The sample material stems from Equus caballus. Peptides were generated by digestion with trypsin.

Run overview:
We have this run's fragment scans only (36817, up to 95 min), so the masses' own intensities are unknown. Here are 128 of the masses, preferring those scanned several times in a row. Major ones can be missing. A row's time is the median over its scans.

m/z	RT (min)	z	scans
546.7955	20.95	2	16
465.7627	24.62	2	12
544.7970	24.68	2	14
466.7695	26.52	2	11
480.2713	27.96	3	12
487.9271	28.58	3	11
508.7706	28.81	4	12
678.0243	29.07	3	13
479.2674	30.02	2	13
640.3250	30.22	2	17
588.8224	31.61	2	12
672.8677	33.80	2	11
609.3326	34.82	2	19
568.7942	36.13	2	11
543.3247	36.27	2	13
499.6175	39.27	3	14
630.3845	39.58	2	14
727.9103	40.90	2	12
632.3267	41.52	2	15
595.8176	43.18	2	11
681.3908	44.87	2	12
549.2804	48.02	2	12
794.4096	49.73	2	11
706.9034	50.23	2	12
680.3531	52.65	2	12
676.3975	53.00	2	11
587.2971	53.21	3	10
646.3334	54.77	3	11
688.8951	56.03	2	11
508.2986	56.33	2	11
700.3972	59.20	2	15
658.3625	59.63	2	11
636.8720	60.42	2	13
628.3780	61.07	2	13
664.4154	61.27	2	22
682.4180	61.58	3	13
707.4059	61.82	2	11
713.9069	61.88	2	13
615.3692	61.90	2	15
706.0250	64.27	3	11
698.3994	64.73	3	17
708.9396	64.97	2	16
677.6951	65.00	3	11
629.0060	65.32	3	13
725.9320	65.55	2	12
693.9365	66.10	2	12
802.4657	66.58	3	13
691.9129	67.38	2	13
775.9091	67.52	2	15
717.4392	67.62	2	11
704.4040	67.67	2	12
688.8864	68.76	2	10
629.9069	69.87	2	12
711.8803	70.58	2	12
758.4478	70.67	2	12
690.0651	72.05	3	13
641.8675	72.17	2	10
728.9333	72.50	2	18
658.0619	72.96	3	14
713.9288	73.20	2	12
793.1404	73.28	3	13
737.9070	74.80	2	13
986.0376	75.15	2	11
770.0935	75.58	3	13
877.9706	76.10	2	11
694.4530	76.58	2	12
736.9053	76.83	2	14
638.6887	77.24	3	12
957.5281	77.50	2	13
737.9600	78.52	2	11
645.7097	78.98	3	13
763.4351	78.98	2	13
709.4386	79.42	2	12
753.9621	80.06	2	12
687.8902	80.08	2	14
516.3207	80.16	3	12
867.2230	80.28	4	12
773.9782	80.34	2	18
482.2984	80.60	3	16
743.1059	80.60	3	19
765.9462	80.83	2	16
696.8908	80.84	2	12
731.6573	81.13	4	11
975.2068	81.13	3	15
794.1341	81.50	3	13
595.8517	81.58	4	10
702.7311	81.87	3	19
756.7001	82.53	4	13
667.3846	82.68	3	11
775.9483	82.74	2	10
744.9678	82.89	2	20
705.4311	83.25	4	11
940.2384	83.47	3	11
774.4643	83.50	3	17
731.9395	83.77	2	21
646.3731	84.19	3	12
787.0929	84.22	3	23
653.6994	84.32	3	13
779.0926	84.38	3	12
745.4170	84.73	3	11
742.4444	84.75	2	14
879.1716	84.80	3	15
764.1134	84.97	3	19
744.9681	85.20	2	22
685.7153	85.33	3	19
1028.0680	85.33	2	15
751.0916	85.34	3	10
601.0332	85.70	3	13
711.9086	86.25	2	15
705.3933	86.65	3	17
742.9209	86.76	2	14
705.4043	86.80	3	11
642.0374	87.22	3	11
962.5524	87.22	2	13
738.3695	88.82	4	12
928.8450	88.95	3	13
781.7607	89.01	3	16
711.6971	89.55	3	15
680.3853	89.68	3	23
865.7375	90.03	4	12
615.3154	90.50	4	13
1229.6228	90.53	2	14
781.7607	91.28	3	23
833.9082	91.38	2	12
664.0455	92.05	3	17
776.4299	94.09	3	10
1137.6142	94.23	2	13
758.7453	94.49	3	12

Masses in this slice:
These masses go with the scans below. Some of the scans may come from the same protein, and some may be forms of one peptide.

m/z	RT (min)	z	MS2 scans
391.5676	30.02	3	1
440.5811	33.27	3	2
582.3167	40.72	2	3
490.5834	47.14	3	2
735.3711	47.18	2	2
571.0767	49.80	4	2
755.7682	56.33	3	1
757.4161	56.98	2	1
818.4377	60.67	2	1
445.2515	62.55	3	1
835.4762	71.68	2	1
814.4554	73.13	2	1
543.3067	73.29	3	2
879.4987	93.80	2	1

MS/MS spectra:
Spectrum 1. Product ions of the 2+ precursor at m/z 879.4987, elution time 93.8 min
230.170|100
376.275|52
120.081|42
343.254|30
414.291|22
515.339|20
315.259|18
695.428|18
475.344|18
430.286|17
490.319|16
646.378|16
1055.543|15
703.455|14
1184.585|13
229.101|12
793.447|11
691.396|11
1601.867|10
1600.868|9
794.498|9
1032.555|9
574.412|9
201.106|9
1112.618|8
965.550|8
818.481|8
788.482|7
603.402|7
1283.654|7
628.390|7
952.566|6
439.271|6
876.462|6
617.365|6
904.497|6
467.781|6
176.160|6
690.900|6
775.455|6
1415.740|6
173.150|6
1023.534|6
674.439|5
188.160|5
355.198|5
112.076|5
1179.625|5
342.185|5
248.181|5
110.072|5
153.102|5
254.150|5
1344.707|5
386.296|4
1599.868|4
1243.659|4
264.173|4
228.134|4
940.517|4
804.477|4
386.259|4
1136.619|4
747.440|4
Peak labels:
- 376.275: y1 +K(+229.16)
- 475.344: y2 +V
- 574.412: y3 +V
- 703.455: y4 +E
- 818.481: y5 +D
- 965.550: y6 +F
- 1112.618: y7 +F
- 1243.659: y8 +M
- 1344.707: y9 +T
- 1415.740: y10 +A
- 343.254: b1 +(+229.16)-L
- 414.291: b2 +A
- 515.339: b3 +T
- 646.378: b4 +M
- 793.447: b5 +F
- 940.517: b6 +F
- 1055.543: b7 +D
- 1184.585: b8 +E
- 1283.654: b9 +V
- 315.259: a1
- 386.296: a2
- 120.081: immonium F
- 230.170: whole tag
Peptide call: (+229.16)-LATMFFDEVVK(+229.16) (0.99)
Likely co-fragmented peptide: (+229.16)-TVPPAVTGITFLSGGQSEEEASINLNAINK(+229.16) (4+, m/z 879.73): b2 430.286, y2 490.319, y3 603.402, y4 674.439, b5 695.428, y5 788.482, b6 794.498, b8 952.566

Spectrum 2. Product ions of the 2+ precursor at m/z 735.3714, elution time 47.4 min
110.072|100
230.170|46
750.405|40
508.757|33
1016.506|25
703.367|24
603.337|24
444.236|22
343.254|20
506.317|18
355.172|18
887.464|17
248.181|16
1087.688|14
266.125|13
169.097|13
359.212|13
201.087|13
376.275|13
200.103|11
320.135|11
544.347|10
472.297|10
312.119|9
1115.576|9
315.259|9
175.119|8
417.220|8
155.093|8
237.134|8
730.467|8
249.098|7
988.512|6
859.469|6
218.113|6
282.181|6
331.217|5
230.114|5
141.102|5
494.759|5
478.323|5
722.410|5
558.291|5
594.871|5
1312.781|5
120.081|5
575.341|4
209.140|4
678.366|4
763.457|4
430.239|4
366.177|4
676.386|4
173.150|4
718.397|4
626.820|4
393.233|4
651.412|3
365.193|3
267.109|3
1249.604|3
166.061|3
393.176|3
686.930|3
Peak labels:
- 218.113: y2 +QA
- 355.172: y3 +H
- 359.212: b1 +(+229.16)-E
- 472.297: b2 +L
- 603.337: b3 +M
- 750.405: b4 +F
- 887.464: b5 +H
- 444.236: b5++
- 1016.506: b6 +E
- 508.757: b6++
- 1115.576: b7 +V
- 558.291: b7++
- 626.820: b8++ +H
- 200.103: y2-H2O
- 201.087: y2-NH3
- 331.217: a1
- 575.341: a3
- 722.410: a4
- 859.469: a5
- 988.512: a6
- 209.140: VH-CO internal
- 237.134: VH internal
- 249.098: HE-H2O internal
- 266.125: HQ internal
- 267.109: HE internal
- 365.193: VHQ internal
- 366.177: HEV internal
- 110.072: immonium H
- 120.081: immonium F
- 230.170: whole tag
Peptide call: (+229.16)-ELMFHEVHQA (0.99)

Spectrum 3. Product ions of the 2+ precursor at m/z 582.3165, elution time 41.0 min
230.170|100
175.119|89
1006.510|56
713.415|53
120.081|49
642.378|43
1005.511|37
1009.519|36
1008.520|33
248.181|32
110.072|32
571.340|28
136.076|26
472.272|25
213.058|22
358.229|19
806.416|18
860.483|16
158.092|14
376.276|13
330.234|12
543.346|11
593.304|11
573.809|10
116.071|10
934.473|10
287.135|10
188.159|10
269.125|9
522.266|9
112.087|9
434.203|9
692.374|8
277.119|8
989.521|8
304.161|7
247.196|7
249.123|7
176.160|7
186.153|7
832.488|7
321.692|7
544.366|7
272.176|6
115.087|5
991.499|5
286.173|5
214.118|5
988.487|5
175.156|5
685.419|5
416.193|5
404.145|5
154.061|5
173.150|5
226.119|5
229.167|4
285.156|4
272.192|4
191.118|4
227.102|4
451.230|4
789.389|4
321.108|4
Peak labels:
- 175.119: y1 +R
- 304.161: y2 +E
- 451.230: y3 +F
- 522.266: y4 +A
- 593.304: y5 +A
- 692.374: y6 +V
- 806.416: y7 +N
- 358.229: b1 +(+229.16)-Q
- 472.272: b2 +N
- 571.340: b3 +V
- 642.378: b4 +A
- 713.415: b5 +A
- 860.483: b6 +F
- 989.521: b7 +E
- 158.092: y1-NH3
- 287.135: y2-NH3
- 434.203: y3-NH3
- 789.389: y7-NH3
- 330.234: a1
- 543.346: a3
- 685.419: a5
- 832.488: a6
- 573.809: precursor-NH3++
- 214.118: NV internal
- 249.123: FE-CO internal
- 277.119: FE internal
- 285.156: NVA internal
- 112.087: immonium R-NH3
- 120.081: immonium F
- 230.170: whole tag
Peptide call: (+229.16)-QNVAAFER (0.99)

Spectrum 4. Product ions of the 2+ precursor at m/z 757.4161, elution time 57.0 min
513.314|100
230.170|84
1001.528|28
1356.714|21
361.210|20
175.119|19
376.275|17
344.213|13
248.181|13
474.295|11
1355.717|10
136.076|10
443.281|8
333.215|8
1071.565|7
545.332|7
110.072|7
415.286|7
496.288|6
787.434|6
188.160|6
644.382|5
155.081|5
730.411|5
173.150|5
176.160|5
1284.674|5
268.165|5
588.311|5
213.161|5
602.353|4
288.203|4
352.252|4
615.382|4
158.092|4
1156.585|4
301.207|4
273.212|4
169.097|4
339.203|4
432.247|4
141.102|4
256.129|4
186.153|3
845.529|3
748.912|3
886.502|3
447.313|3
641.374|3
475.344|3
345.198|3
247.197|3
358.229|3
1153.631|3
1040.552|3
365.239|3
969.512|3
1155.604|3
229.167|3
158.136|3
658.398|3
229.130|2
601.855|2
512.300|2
Peak labels:
- 175.119: y1 +R
- 513.314: y5
- 969.512: y10
- 1040.552: y11 +A
- 1153.631: y12 +L
- 361.210: b1 +(+229.16)-M
- 474.295: b2 +L
- 545.332: b3 +A
- 602.353: b4 +G
- 730.411: b5 +Q
- 787.434: b6 +G
- 886.502: b7 +V
- 1001.528: b8 +D
- 1155.604: b10 +PG
- 158.092: y1-NH3
- 229.130: y2-NH3
- 496.288: y5-NH3
- 333.215: a1
- 748.912: precursor-NH3++
- 155.081: PG internal
- 268.165: PGL internal
- 339.203: PGLA internal
- 230.170: whole tag
Peptide call: (+229.16)-MLAGQGVDPGLAR (0.99)

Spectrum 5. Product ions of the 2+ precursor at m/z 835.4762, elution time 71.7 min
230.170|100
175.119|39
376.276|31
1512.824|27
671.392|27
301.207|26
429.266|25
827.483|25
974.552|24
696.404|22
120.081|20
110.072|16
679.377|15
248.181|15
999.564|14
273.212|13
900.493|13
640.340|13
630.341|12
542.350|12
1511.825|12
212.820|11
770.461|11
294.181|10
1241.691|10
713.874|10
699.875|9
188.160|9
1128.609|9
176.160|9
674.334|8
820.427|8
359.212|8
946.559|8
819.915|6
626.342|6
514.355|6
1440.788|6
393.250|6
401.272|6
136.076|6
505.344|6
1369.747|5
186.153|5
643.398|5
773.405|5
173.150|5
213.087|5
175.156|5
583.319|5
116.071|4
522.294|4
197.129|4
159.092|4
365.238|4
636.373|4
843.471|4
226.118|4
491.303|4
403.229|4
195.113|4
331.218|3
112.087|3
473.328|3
Peak labels:
- 175.119: y1 +R
- 403.229: y3 +VE
- 696.404: y6 +PPV
- 843.471: y7 +F
- 900.493: y8 +G
- 999.564: y9 +V
- 1128.609: y10 +E
- 1241.691: y11 +L
- 1369.747: y12 +Q
- 301.207: b1 +(+229.16)-A
- 429.266: b2 +Q
- 542.350: b3 +L
- 671.392: b4 +E
- 770.461: b5 +V
- 827.483: b6 +G
- 974.552: b7 +F
- 679.377: y6-NH3
- 273.212: a1
- 401.272: a2
- 514.355: a3
- 643.398: a4
- 946.559: a7
- 195.113: PP internal
- 197.129: PV internal
- 294.181: PPV internal
- 393.250: PPVV internal
- 522.294: PPVVE internal
- 112.087: immonium R-NH3
- 120.081: immonium F
- 230.170: whole tag
Peptide call: (+229.16)-AQLEVGFPPVVER (0.99)

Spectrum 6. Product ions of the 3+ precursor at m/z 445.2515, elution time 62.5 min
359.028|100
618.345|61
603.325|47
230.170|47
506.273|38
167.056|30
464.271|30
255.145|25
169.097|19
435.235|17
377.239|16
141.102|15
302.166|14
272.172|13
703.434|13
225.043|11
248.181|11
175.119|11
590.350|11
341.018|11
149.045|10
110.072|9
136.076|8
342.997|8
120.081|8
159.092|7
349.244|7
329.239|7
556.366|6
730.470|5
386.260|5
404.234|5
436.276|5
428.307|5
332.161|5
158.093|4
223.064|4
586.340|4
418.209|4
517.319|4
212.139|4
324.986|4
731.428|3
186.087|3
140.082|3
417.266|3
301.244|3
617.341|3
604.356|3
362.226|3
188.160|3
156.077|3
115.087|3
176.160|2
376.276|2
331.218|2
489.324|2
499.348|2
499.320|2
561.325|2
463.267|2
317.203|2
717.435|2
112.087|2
Peak labels:
- 175.119: y1 +R
- 272.172: y2 +P
- 435.235: y3 +Y
- 506.273: y4 +A
- 603.325: y5 +P
- 302.166: y5++
- 377.239: b1 +(+229.16)-F
- 464.271: b2 +S
- 561.325: b3 +P
- 618.345: b4 +G
- 731.428: b5 +I
- 158.093: y1-NH3
- 255.145: y2-NH3
- 418.209: y3-NH3
- 349.244: a1
- 436.276: a2
- 590.350: a4
- 703.434: a5
- 141.102: PA-CO internal
- 169.097: PA internal
- 332.161: PAY internal
- 112.087: immonium R-NH3
- 120.081: immonium F
- 136.076: immonium Y
- 230.170: whole tag
Peptide call: (+229.16)-FSPGIPAYPR (0.99)

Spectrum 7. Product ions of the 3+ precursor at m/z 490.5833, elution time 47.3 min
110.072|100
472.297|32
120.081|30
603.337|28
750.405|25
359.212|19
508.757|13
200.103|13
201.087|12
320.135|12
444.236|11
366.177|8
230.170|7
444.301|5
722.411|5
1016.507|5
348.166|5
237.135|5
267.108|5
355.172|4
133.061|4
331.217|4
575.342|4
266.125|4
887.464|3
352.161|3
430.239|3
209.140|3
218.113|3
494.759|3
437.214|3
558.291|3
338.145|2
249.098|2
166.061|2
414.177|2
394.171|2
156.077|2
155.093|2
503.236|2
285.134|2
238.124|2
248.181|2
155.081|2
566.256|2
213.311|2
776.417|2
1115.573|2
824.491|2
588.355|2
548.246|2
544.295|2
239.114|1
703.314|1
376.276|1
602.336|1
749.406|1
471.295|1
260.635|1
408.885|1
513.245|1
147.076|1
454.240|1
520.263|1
The same neutral mass as scan 2, at another charge and at about the same time. Recurring here: that scan's b5, b5++, b6, b6++, b7, b7++, y2 and y3.
Peak labels:
- 218.113: y2 +QA
- 355.172: y3 +H
- 454.240: y4 +V
- 359.212: b1 +(+229.16)-E
- 472.297: b2 +L
- 603.337: b3 +M
- 750.405: b4 +F
- 887.464: b5 +H
- 444.236: b5++
- 1016.507: b6 +E
- 508.757: b6++
- 1115.573: b7 +V
- 558.291: b7++
- 200.103: y2-H2O
- 201.087: y2-NH3
- 338.145: y3-NH3
- 437.214: y4-NH3
- 566.256: y5-NH3
- 703.314: y6-NH3
- 352.161: y6-NH3++
- 331.217: a1
- 444.301: a2
- 575.342: a3
- 722.411: a4
- 209.140: VH-CO internal
- 237.135: VH internal
- 239.114: HE-CO internal
- 249.098: HE-H2O internal
- 266.125: HQ internal
- 267.108: HE internal
- 285.134: FH internal
- 348.166: HEV-H2O internal
- 366.177: HEV internal
- 414.177: FHE internal
- 503.236: HEVH internal
- 513.245: FHEV internal
- 110.072: immonium H
- 120.081: immonium F
- 230.170: whole tag
Peptide call: (+229.16)-ELMFHEVHQA (0.99)

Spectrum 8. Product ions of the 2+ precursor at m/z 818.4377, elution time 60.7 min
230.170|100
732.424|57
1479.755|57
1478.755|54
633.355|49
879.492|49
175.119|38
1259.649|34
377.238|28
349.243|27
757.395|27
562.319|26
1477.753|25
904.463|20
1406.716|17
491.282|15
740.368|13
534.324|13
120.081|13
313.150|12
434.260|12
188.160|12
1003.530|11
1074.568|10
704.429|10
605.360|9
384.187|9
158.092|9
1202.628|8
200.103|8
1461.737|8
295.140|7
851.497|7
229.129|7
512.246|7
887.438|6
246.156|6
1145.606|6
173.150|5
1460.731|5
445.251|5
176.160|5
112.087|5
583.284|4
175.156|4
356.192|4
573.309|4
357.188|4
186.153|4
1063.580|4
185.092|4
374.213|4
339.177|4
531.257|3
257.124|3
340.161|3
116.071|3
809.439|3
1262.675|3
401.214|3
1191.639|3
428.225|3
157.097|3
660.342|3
Peak labels:
- 175.119: y1 +R
- 246.156: y2 +A
- 374.213: y3 +Q
- 445.251: y4 +A
- 573.309: y5 +Q
- 660.342: y6 +S
- 757.395: y7 +P
- 904.463: y8 +F
- 1003.530: y9 +V
- 1074.568: y10 +A
- 1145.606: y11 +A
- 1202.628: y12 +G
- 1259.649: y13 +G
- 377.238: b1 +(+229.16)-F
- 434.260: b2 +G
- 491.282: b3 +G
- 562.319: b4 +A
- 633.355: b5 +A
- 732.424: b6 +V
- 879.492: b7 +F
- 1063.580: b9 +PS
- 1191.639: b10 +Q
- 1262.675: b11 +A
- 158.092: y1-NH3
- 229.129: y2-NH3
- 357.188: y3-NH3
- 428.225: y4-NH3
- 740.368: y7-NH3
- 887.438: y8-NH3
- 349.243: a1
- 534.324: a4
- 605.360: a5
- 704.429: a6
- 851.497: a7
- 809.439: precursor-H2O++
- 157.097: PS-CO internal
- 185.092: PS internal
- 200.103: QA internal
- 257.124: GGAA internal
- 295.140: PSQ-H2O internal
- 313.150: PSQ internal
- 384.187: PSQA internal
- 512.246: PSQAQ internal
- 583.284: PSQAQA internal
- 112.087: immonium R-NH3
- 120.081: immonium F
- 230.170: whole tag
Peptide call: (+229.16)-FGGAAVFPSQAQAR (0.99)

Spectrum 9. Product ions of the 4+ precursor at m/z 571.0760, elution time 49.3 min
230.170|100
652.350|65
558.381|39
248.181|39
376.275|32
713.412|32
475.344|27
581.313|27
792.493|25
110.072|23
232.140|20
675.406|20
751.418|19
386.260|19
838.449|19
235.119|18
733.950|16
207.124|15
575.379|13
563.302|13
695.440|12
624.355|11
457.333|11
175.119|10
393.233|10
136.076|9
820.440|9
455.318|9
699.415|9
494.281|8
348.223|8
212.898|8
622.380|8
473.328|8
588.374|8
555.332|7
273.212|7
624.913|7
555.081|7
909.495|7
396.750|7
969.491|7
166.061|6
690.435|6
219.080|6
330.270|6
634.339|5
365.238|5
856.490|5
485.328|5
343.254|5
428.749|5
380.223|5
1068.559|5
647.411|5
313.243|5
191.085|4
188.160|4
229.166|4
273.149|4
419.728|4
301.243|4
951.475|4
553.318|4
Peak labels:
- 376.275: y1 +K(+229.16)
- 475.344: y2 +V
- 622.380: y3 +M(+15.99)
- 380.223: y4++ +H
- 856.490: y5 +P
- 428.749: y5++
- 393.233: b1 +(+229.16)-Y
- 494.281: b2 +T
- 581.313: b3 +S
- 652.350: b4 +A
- 751.418: b5 +V
- 838.449: b6 +S
- 969.491: b7 +M
- 1068.559: b8 +V
- 713.412: b9++ +K(+229.16)
- 457.333: y2-H2O
- 558.381: y3-CH4SO
- 695.440: y4-CH4SO
- 348.223: y4-CH4SO++
- 792.493: y5-CH4SO
- 396.750: y5-CH4SO++
- 563.302: b3-H2O
- 634.339: b4-H2O
- 820.440: b6-H2O
- 951.475: b7-H2O
- 365.238: a1
- 553.318: a3
- 624.355: a4
- 555.081: precursor-CH4SO++++
- 588.374: MVK(+229.16) internal
- 675.406: SMVK(+229.16) internal
- 110.072: immonium H
- 136.076: immonium Y
- 230.170: whole tag
- 555.332: precursor-CH4SO++++ 13C
Peptide call: (+229.16)-YTSAVSMVK(+229.16)PHM(+15.99)VK(+229.16) (0.99)

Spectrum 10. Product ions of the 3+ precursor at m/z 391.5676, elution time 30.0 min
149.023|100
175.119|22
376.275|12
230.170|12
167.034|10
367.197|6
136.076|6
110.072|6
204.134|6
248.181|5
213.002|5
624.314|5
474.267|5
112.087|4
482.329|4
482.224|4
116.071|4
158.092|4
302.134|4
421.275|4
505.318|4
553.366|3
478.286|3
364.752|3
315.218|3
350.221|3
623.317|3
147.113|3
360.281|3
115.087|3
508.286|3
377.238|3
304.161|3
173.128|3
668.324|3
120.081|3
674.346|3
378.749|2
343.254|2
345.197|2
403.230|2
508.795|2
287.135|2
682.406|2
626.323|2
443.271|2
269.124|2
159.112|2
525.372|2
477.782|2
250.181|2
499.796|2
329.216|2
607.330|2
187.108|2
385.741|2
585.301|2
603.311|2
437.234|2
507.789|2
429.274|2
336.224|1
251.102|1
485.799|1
Peak labels:
- 175.119: y1 +R
- 304.161: y2 +E
- 403.230: y3 +V
- 474.267: y4 +A
- 603.311: y5 +E
- 674.346: y6 +A
- 343.254: b1 +(+229.16)-L
- 250.181: b2++ +R
- 350.221: b4++ +AE
- 385.741: b5++ +A
- 499.796: b7++ +VE
- 158.092: y1-NH3
- 287.135: y2-NH3
- 585.301: y5-H2O
- 482.329: b2-NH3
- 553.366: b3-NH3
- 682.406: b4-NH3
- 112.087: immonium R-NH3
- 230.170: whole tag
Peptide call: (+229.16)-LRAEAVER (0.99)

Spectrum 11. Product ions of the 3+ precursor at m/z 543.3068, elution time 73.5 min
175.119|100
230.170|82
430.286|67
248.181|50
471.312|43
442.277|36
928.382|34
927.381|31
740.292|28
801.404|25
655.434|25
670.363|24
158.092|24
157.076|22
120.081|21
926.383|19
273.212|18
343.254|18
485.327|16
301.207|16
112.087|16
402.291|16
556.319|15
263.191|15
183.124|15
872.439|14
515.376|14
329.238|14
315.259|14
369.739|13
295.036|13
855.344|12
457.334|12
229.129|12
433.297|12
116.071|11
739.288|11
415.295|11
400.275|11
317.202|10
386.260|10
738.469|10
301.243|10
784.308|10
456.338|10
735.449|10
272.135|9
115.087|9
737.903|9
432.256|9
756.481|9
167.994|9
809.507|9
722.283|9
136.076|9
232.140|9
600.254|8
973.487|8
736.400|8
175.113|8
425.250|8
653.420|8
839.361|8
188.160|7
Peak labels:
- 175.119: y1 +R
- 232.140: y2 +G
- 442.277: y4 +PL
- 556.319: y5 +N
- 670.363: y6 +N
- 801.404: y7 +M
- 872.439: y8 +A
- 973.487: y9 +T
- 329.238: b1 +(+229.16)-V
- 400.275: b2 +A
- 471.312: b3 +A
- 655.434: b5 +AL
- 756.481: b6 +T
- 158.092: y1-NH3
- 425.250: y4-NH3
- 738.469: b6-H2O
- 809.507: b7-H2O
- 301.243: a1
- 112.087: immonium R-NH3
- 230.170: whole tag
Peptide call: (+229.16)-VAAALTAMNNPLGR (0.99)

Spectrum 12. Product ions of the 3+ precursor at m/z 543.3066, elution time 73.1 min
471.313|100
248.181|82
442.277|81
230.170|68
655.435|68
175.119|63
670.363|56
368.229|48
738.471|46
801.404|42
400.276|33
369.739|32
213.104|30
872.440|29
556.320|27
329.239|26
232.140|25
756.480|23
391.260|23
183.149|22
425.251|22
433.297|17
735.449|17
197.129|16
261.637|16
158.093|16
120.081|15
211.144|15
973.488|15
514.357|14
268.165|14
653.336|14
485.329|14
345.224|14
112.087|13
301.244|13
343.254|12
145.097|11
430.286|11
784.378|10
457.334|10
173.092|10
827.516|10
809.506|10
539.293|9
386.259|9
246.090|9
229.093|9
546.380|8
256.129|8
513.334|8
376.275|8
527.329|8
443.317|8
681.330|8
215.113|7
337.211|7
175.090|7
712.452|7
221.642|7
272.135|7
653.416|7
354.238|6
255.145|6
The same precursor as scan 11 and at about the same time. The peaks in common include that scan's y1, y2, y4, y5, y6, y7, y8 and y9.
Peak labels:
- 175.119: y1 +R
- 232.140: y2 +G
- 345.224: y3 +L
- 442.277: y4 +P
- 221.642: y4++
- 556.320: y5 +N
- 670.363: y6 +N
- 801.404: y7 +M
- 872.440: y8 +A
- 973.488: y9 +T
- 329.239: b1 +(+229.16)-V
- 400.276: b2 +A
- 471.313: b3 +A
- 655.435: b5 +AL
- 756.480: b6 +T
- 827.516: b7 +A
- 158.093: y1-NH3
- 215.113: y2-NH3
- 425.251: y4-NH3
- 539.293: y5-NH3
- 653.336: y6-NH3
- 784.378: y7-NH3
- 738.471: b6-H2O
- 809.506: b7-H2O
- 301.244: a1
- 443.317: a3
- 145.097: TA-CO internal
- 173.092: TA internal
- 183.149: PL-CO internal
- 211.144: PL internal
- 229.093: NN internal
- 246.090: MN internal
- 268.165: PLG internal
- 112.087: immonium R-NH3
- 230.170: whole tag
Peptide call: (+229.16)-VAAALTAMNNPLGR (0.99)

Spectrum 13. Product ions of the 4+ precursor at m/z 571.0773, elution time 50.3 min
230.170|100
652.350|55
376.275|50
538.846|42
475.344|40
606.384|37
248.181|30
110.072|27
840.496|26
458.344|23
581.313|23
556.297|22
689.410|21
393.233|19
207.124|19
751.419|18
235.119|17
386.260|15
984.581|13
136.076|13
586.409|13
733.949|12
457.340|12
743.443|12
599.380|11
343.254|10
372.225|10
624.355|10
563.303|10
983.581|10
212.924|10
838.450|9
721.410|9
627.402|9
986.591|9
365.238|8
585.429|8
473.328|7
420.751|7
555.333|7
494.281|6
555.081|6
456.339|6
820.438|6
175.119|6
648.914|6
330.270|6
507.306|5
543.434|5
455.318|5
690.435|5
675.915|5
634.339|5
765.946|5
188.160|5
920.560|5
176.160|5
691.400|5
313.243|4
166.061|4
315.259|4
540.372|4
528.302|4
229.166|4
The same precursor as scan 9. A modification may sit on another residue here, which would move the fragments between the two sites. Recurring here: scan 9's b1, b2, b3, b4, b5, b6, y1 and y2.
Peak labels:
- 376.275: y1 +K(+229.16)
- 475.344: y2 +V
- 606.384: y3 +M
- 743.443: y4 +H
- 372.225: y4++
- 840.496: y5 +P
- 420.751: y5++
- 599.380: y6++ +K(+229.16)
- 648.914: y7++ +V
- 765.946: y9++ +SM(+15.99)
- 393.233: b1 +(+229.16)-Y
- 494.281: b2 +T
- 581.313: b3 +S
- 652.350: b4 +A
- 751.419: b5 +V
- 838.450: b6 +S
- 721.410: b9++ +M(+15.99)VK(+229.16)
- 457.340: y2-H2O
- 733.949: y9-CH4SO++
- 563.303: b3-H2O
- 634.339: b4-H2O
- 820.438: b6-H2O
- 365.238: a1
- 624.355: a4
- 555.081: precursor-CH4SO++++
- 207.124: PH-CO internal
- 235.119: PH internal
- 455.318: K(+229.16)P internal
- 691.400: SM(+15.99)VK(+229.16) internal
- 110.072: immonium H
- 136.076: immonium Y
- 230.170: whole tag
- 555.333: precursor-CH4SO++++ 13C
Peptide call: (+229.16)-YTSAVSM(+15.99)VK(+229.16)PHMVK(+229.16) (0.99)

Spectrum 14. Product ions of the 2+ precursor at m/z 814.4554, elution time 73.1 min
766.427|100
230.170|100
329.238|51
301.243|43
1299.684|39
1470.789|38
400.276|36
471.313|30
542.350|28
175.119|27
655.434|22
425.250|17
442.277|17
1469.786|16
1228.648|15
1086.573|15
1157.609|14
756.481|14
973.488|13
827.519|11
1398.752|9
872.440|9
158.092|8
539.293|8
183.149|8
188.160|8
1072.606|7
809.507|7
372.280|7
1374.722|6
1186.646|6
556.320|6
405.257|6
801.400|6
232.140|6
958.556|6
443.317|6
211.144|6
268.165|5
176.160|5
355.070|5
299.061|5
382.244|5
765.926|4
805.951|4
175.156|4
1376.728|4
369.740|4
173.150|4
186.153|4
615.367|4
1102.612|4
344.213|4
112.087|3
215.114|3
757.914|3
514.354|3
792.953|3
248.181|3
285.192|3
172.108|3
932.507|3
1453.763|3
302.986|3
Same neutral mass as scan 12, in a different charge state and at about the same time. The peaks in common include that scan's b7, y1, y2, y4, y5, y7, y8 and y9.
Peak labels:
- 175.119: y1 +R
- 232.140: y2 +G
- 442.277: y4 +PL
- 556.320: y5 +N
- 801.400: y7 +MN
- 872.440: y8 +A
- 973.488: y9 +T
- 1086.573: y10 +L
- 1157.609: y11 +A
- 1228.648: y12 +A
- 1299.684: y13 +A
- 329.238: b1 +(+229.16)-V
- 400.276: b2 +A
- 471.313: b3 +A
- 542.350: b4 +A
- 655.434: b5 +L
- 756.481: b6 +T
- 827.519: b7 +A
- 958.556: b8 +M
- 1072.606: b9 +N
- 1186.646: b10 +N
- 158.092: y1-NH3
- 215.114: y2-NH3
- 425.250: y4-NH3
- 539.293: y5-NH3
- 809.507: b7-H2O
- 301.243: a1
- 372.280: a2
- 443.317: a3
- 514.354: a4
- 805.951: precursor-NH3++
- 183.149: PL-CO internal
- 211.144: PL internal
- 268.165: PLG internal
- 112.087: immonium R-NH3
- 230.170: whole tag
Peptide call: (+229.16)-VAAALTAMNNPLGR (0.99)

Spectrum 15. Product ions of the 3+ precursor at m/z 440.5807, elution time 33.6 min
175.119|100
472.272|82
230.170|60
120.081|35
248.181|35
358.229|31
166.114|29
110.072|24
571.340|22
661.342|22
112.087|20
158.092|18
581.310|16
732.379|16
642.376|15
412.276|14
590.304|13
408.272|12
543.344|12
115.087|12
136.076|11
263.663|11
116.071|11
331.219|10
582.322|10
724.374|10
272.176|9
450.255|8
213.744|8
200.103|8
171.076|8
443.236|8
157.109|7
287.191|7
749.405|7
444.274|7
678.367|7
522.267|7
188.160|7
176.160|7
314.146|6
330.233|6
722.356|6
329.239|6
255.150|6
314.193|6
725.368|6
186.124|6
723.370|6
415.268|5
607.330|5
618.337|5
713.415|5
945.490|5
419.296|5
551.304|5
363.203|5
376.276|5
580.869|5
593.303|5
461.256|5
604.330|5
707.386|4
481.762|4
Compared with scan 3, the neutral mass is about 156.10 Da heavier. Recurring here: that scan's b1, b2, b3, b4, b5 and y1. Moved by the same mass: scan 3's y3 to 607.330 (y4 here), y4 to 678.367 (y5 here), y5 to 749.405 (y6 here).
Peak labels:
- 175.119: y1 +R
- 331.219: y2 +R
- 166.114: y2++
- 607.330: y4 +FE
- 678.367: y5 +A
- 749.405: y6 +A
- 481.762: y8++ +NV
- 358.229: b1 +(+229.16)-Q
- 472.272: b2 +N
- 571.340: b3 +V
- 642.376: b4 +A
- 713.415: b5 +A
- 157.109: y1-H2O
- 158.092: y1-NH3
- 314.193: y2-NH3
- 443.236: y3-NH3
- 590.304: y4-NH3
- 661.342: y5-NH3
- 732.379: y6-NH3
- 945.490: y8-NH3
- 330.233: a1
- 444.274: a2
- 543.344: a3
- 112.087: immonium R-NH3
- 120.081: immonium F
- 230.170: whole tag
Peptide call: (+229.16)-QNVAAFERR (0.99)

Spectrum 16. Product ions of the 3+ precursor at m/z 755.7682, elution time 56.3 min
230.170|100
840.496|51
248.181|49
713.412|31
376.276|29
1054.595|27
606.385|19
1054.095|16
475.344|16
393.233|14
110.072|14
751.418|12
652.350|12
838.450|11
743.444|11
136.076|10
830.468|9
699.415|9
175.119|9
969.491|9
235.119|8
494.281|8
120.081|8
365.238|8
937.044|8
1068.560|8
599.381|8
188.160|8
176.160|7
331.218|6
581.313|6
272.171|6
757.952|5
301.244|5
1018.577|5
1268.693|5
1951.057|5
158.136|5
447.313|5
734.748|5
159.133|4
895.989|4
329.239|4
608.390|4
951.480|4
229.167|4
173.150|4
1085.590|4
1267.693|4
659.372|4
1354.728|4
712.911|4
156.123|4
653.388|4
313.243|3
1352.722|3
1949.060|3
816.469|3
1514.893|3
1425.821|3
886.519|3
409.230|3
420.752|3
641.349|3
Against scan 9, the neutral mass is about 15.99 Da lighter. The peaks in common include that scan's b4, b5, b6, b7, b8, b9++, y1 and y2. Shifted by that mass, divided by the ion's charge: scan 9's y3 to 606.385, y5 to 840.496, y5++ to 420.752.
Peak labels:
- 376.276: y1 +K(+229.16)
- 475.344: y2 +V
- 606.385: y3 +M
- 743.444: y4 +H
- 840.496: y5 +P
- 420.752: y5++
- 599.381: y6++ +K(+229.16)
- 1514.893: y9 +SMV
- 757.952: y9++
- 886.519: y12++ +SAV
- 937.044: y13++ +T
- 393.233: b1 +(+229.16)-Y
- 494.281: b2 +T
- 581.313: b3 +S
- 652.350: b4 +A
- 751.418: b5 +V
- 838.450: b6 +S
- 969.491: b7 +M
- 1068.560: b8 +V
- 1425.821: b9 +K(+229.16)
- 713.412: b9++
- 830.468: b11++ +PH
- 895.989: b12++ +M
- 951.480: b7-H2O
- 365.238: a1
- 235.119: PH internal
- 110.072: immonium H
- 136.076: immonium Y
- 230.170: whole tag
Peptide call: (+229.16)-YTSAVSMVK(+229.16)PHMVK(+229.16) (0.99)

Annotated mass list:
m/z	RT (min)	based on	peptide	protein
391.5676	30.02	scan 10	(+229.16)-LRAEAVER	UBXN6
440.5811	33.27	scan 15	(+229.16)-QNVAAFERR	COQ10A
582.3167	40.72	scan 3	(+229.16)-QNVAAFER	COQ10A
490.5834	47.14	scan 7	(+229.16)-ELMFHEVHQA	COQ10A
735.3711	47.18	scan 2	(+229.16)-ELMFHEVHQA	COQ10A
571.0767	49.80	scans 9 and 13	(+229.16)-YTSAVSM(+15.99)VK(+229.16)PHMVK(+229.16)	COQ10A
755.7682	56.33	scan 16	(+229.16)-YTSAVSMVK(+229.16)PHMVK(+229.16)	COQ10A
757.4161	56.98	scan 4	(+229.16)-MLAGQGVDPGLAR	TYMP
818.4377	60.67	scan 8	(+229.16)-FGGAAVFPSQAQAR	TYMP
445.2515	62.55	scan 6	(+229.16)-FSPGIPAYPR	COQ10A
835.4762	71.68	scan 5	(+229.16)-AQLEVGFPPVVER	COQ10A
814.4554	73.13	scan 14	(+229.16)-VAAALTAMNNPLGR	TYMP
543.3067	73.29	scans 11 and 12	(+229.16)-VAAALTAMNNPLGR	TYMP
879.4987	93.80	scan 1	(+229.16)-LATMFFDEVVK(+229.16)	COQ10A

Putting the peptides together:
- Scans 1, 2, 3, 5, 6, 7, 9, 13, 15 and 16: 7 peptides of Coenzyme Q10A (COQ10A, F6UE43). These scans cover residues 135-161, 179-188, 208-227 and 241-250 of its 250 residues.
- Scans 4, 8, 11, 12 and 14: 3 peptides of Thymidine phosphorylase (TYMP, A0A9L0T2D6). These scans cover residues 239-252, 269-282 and 349-361 of its 585 residues.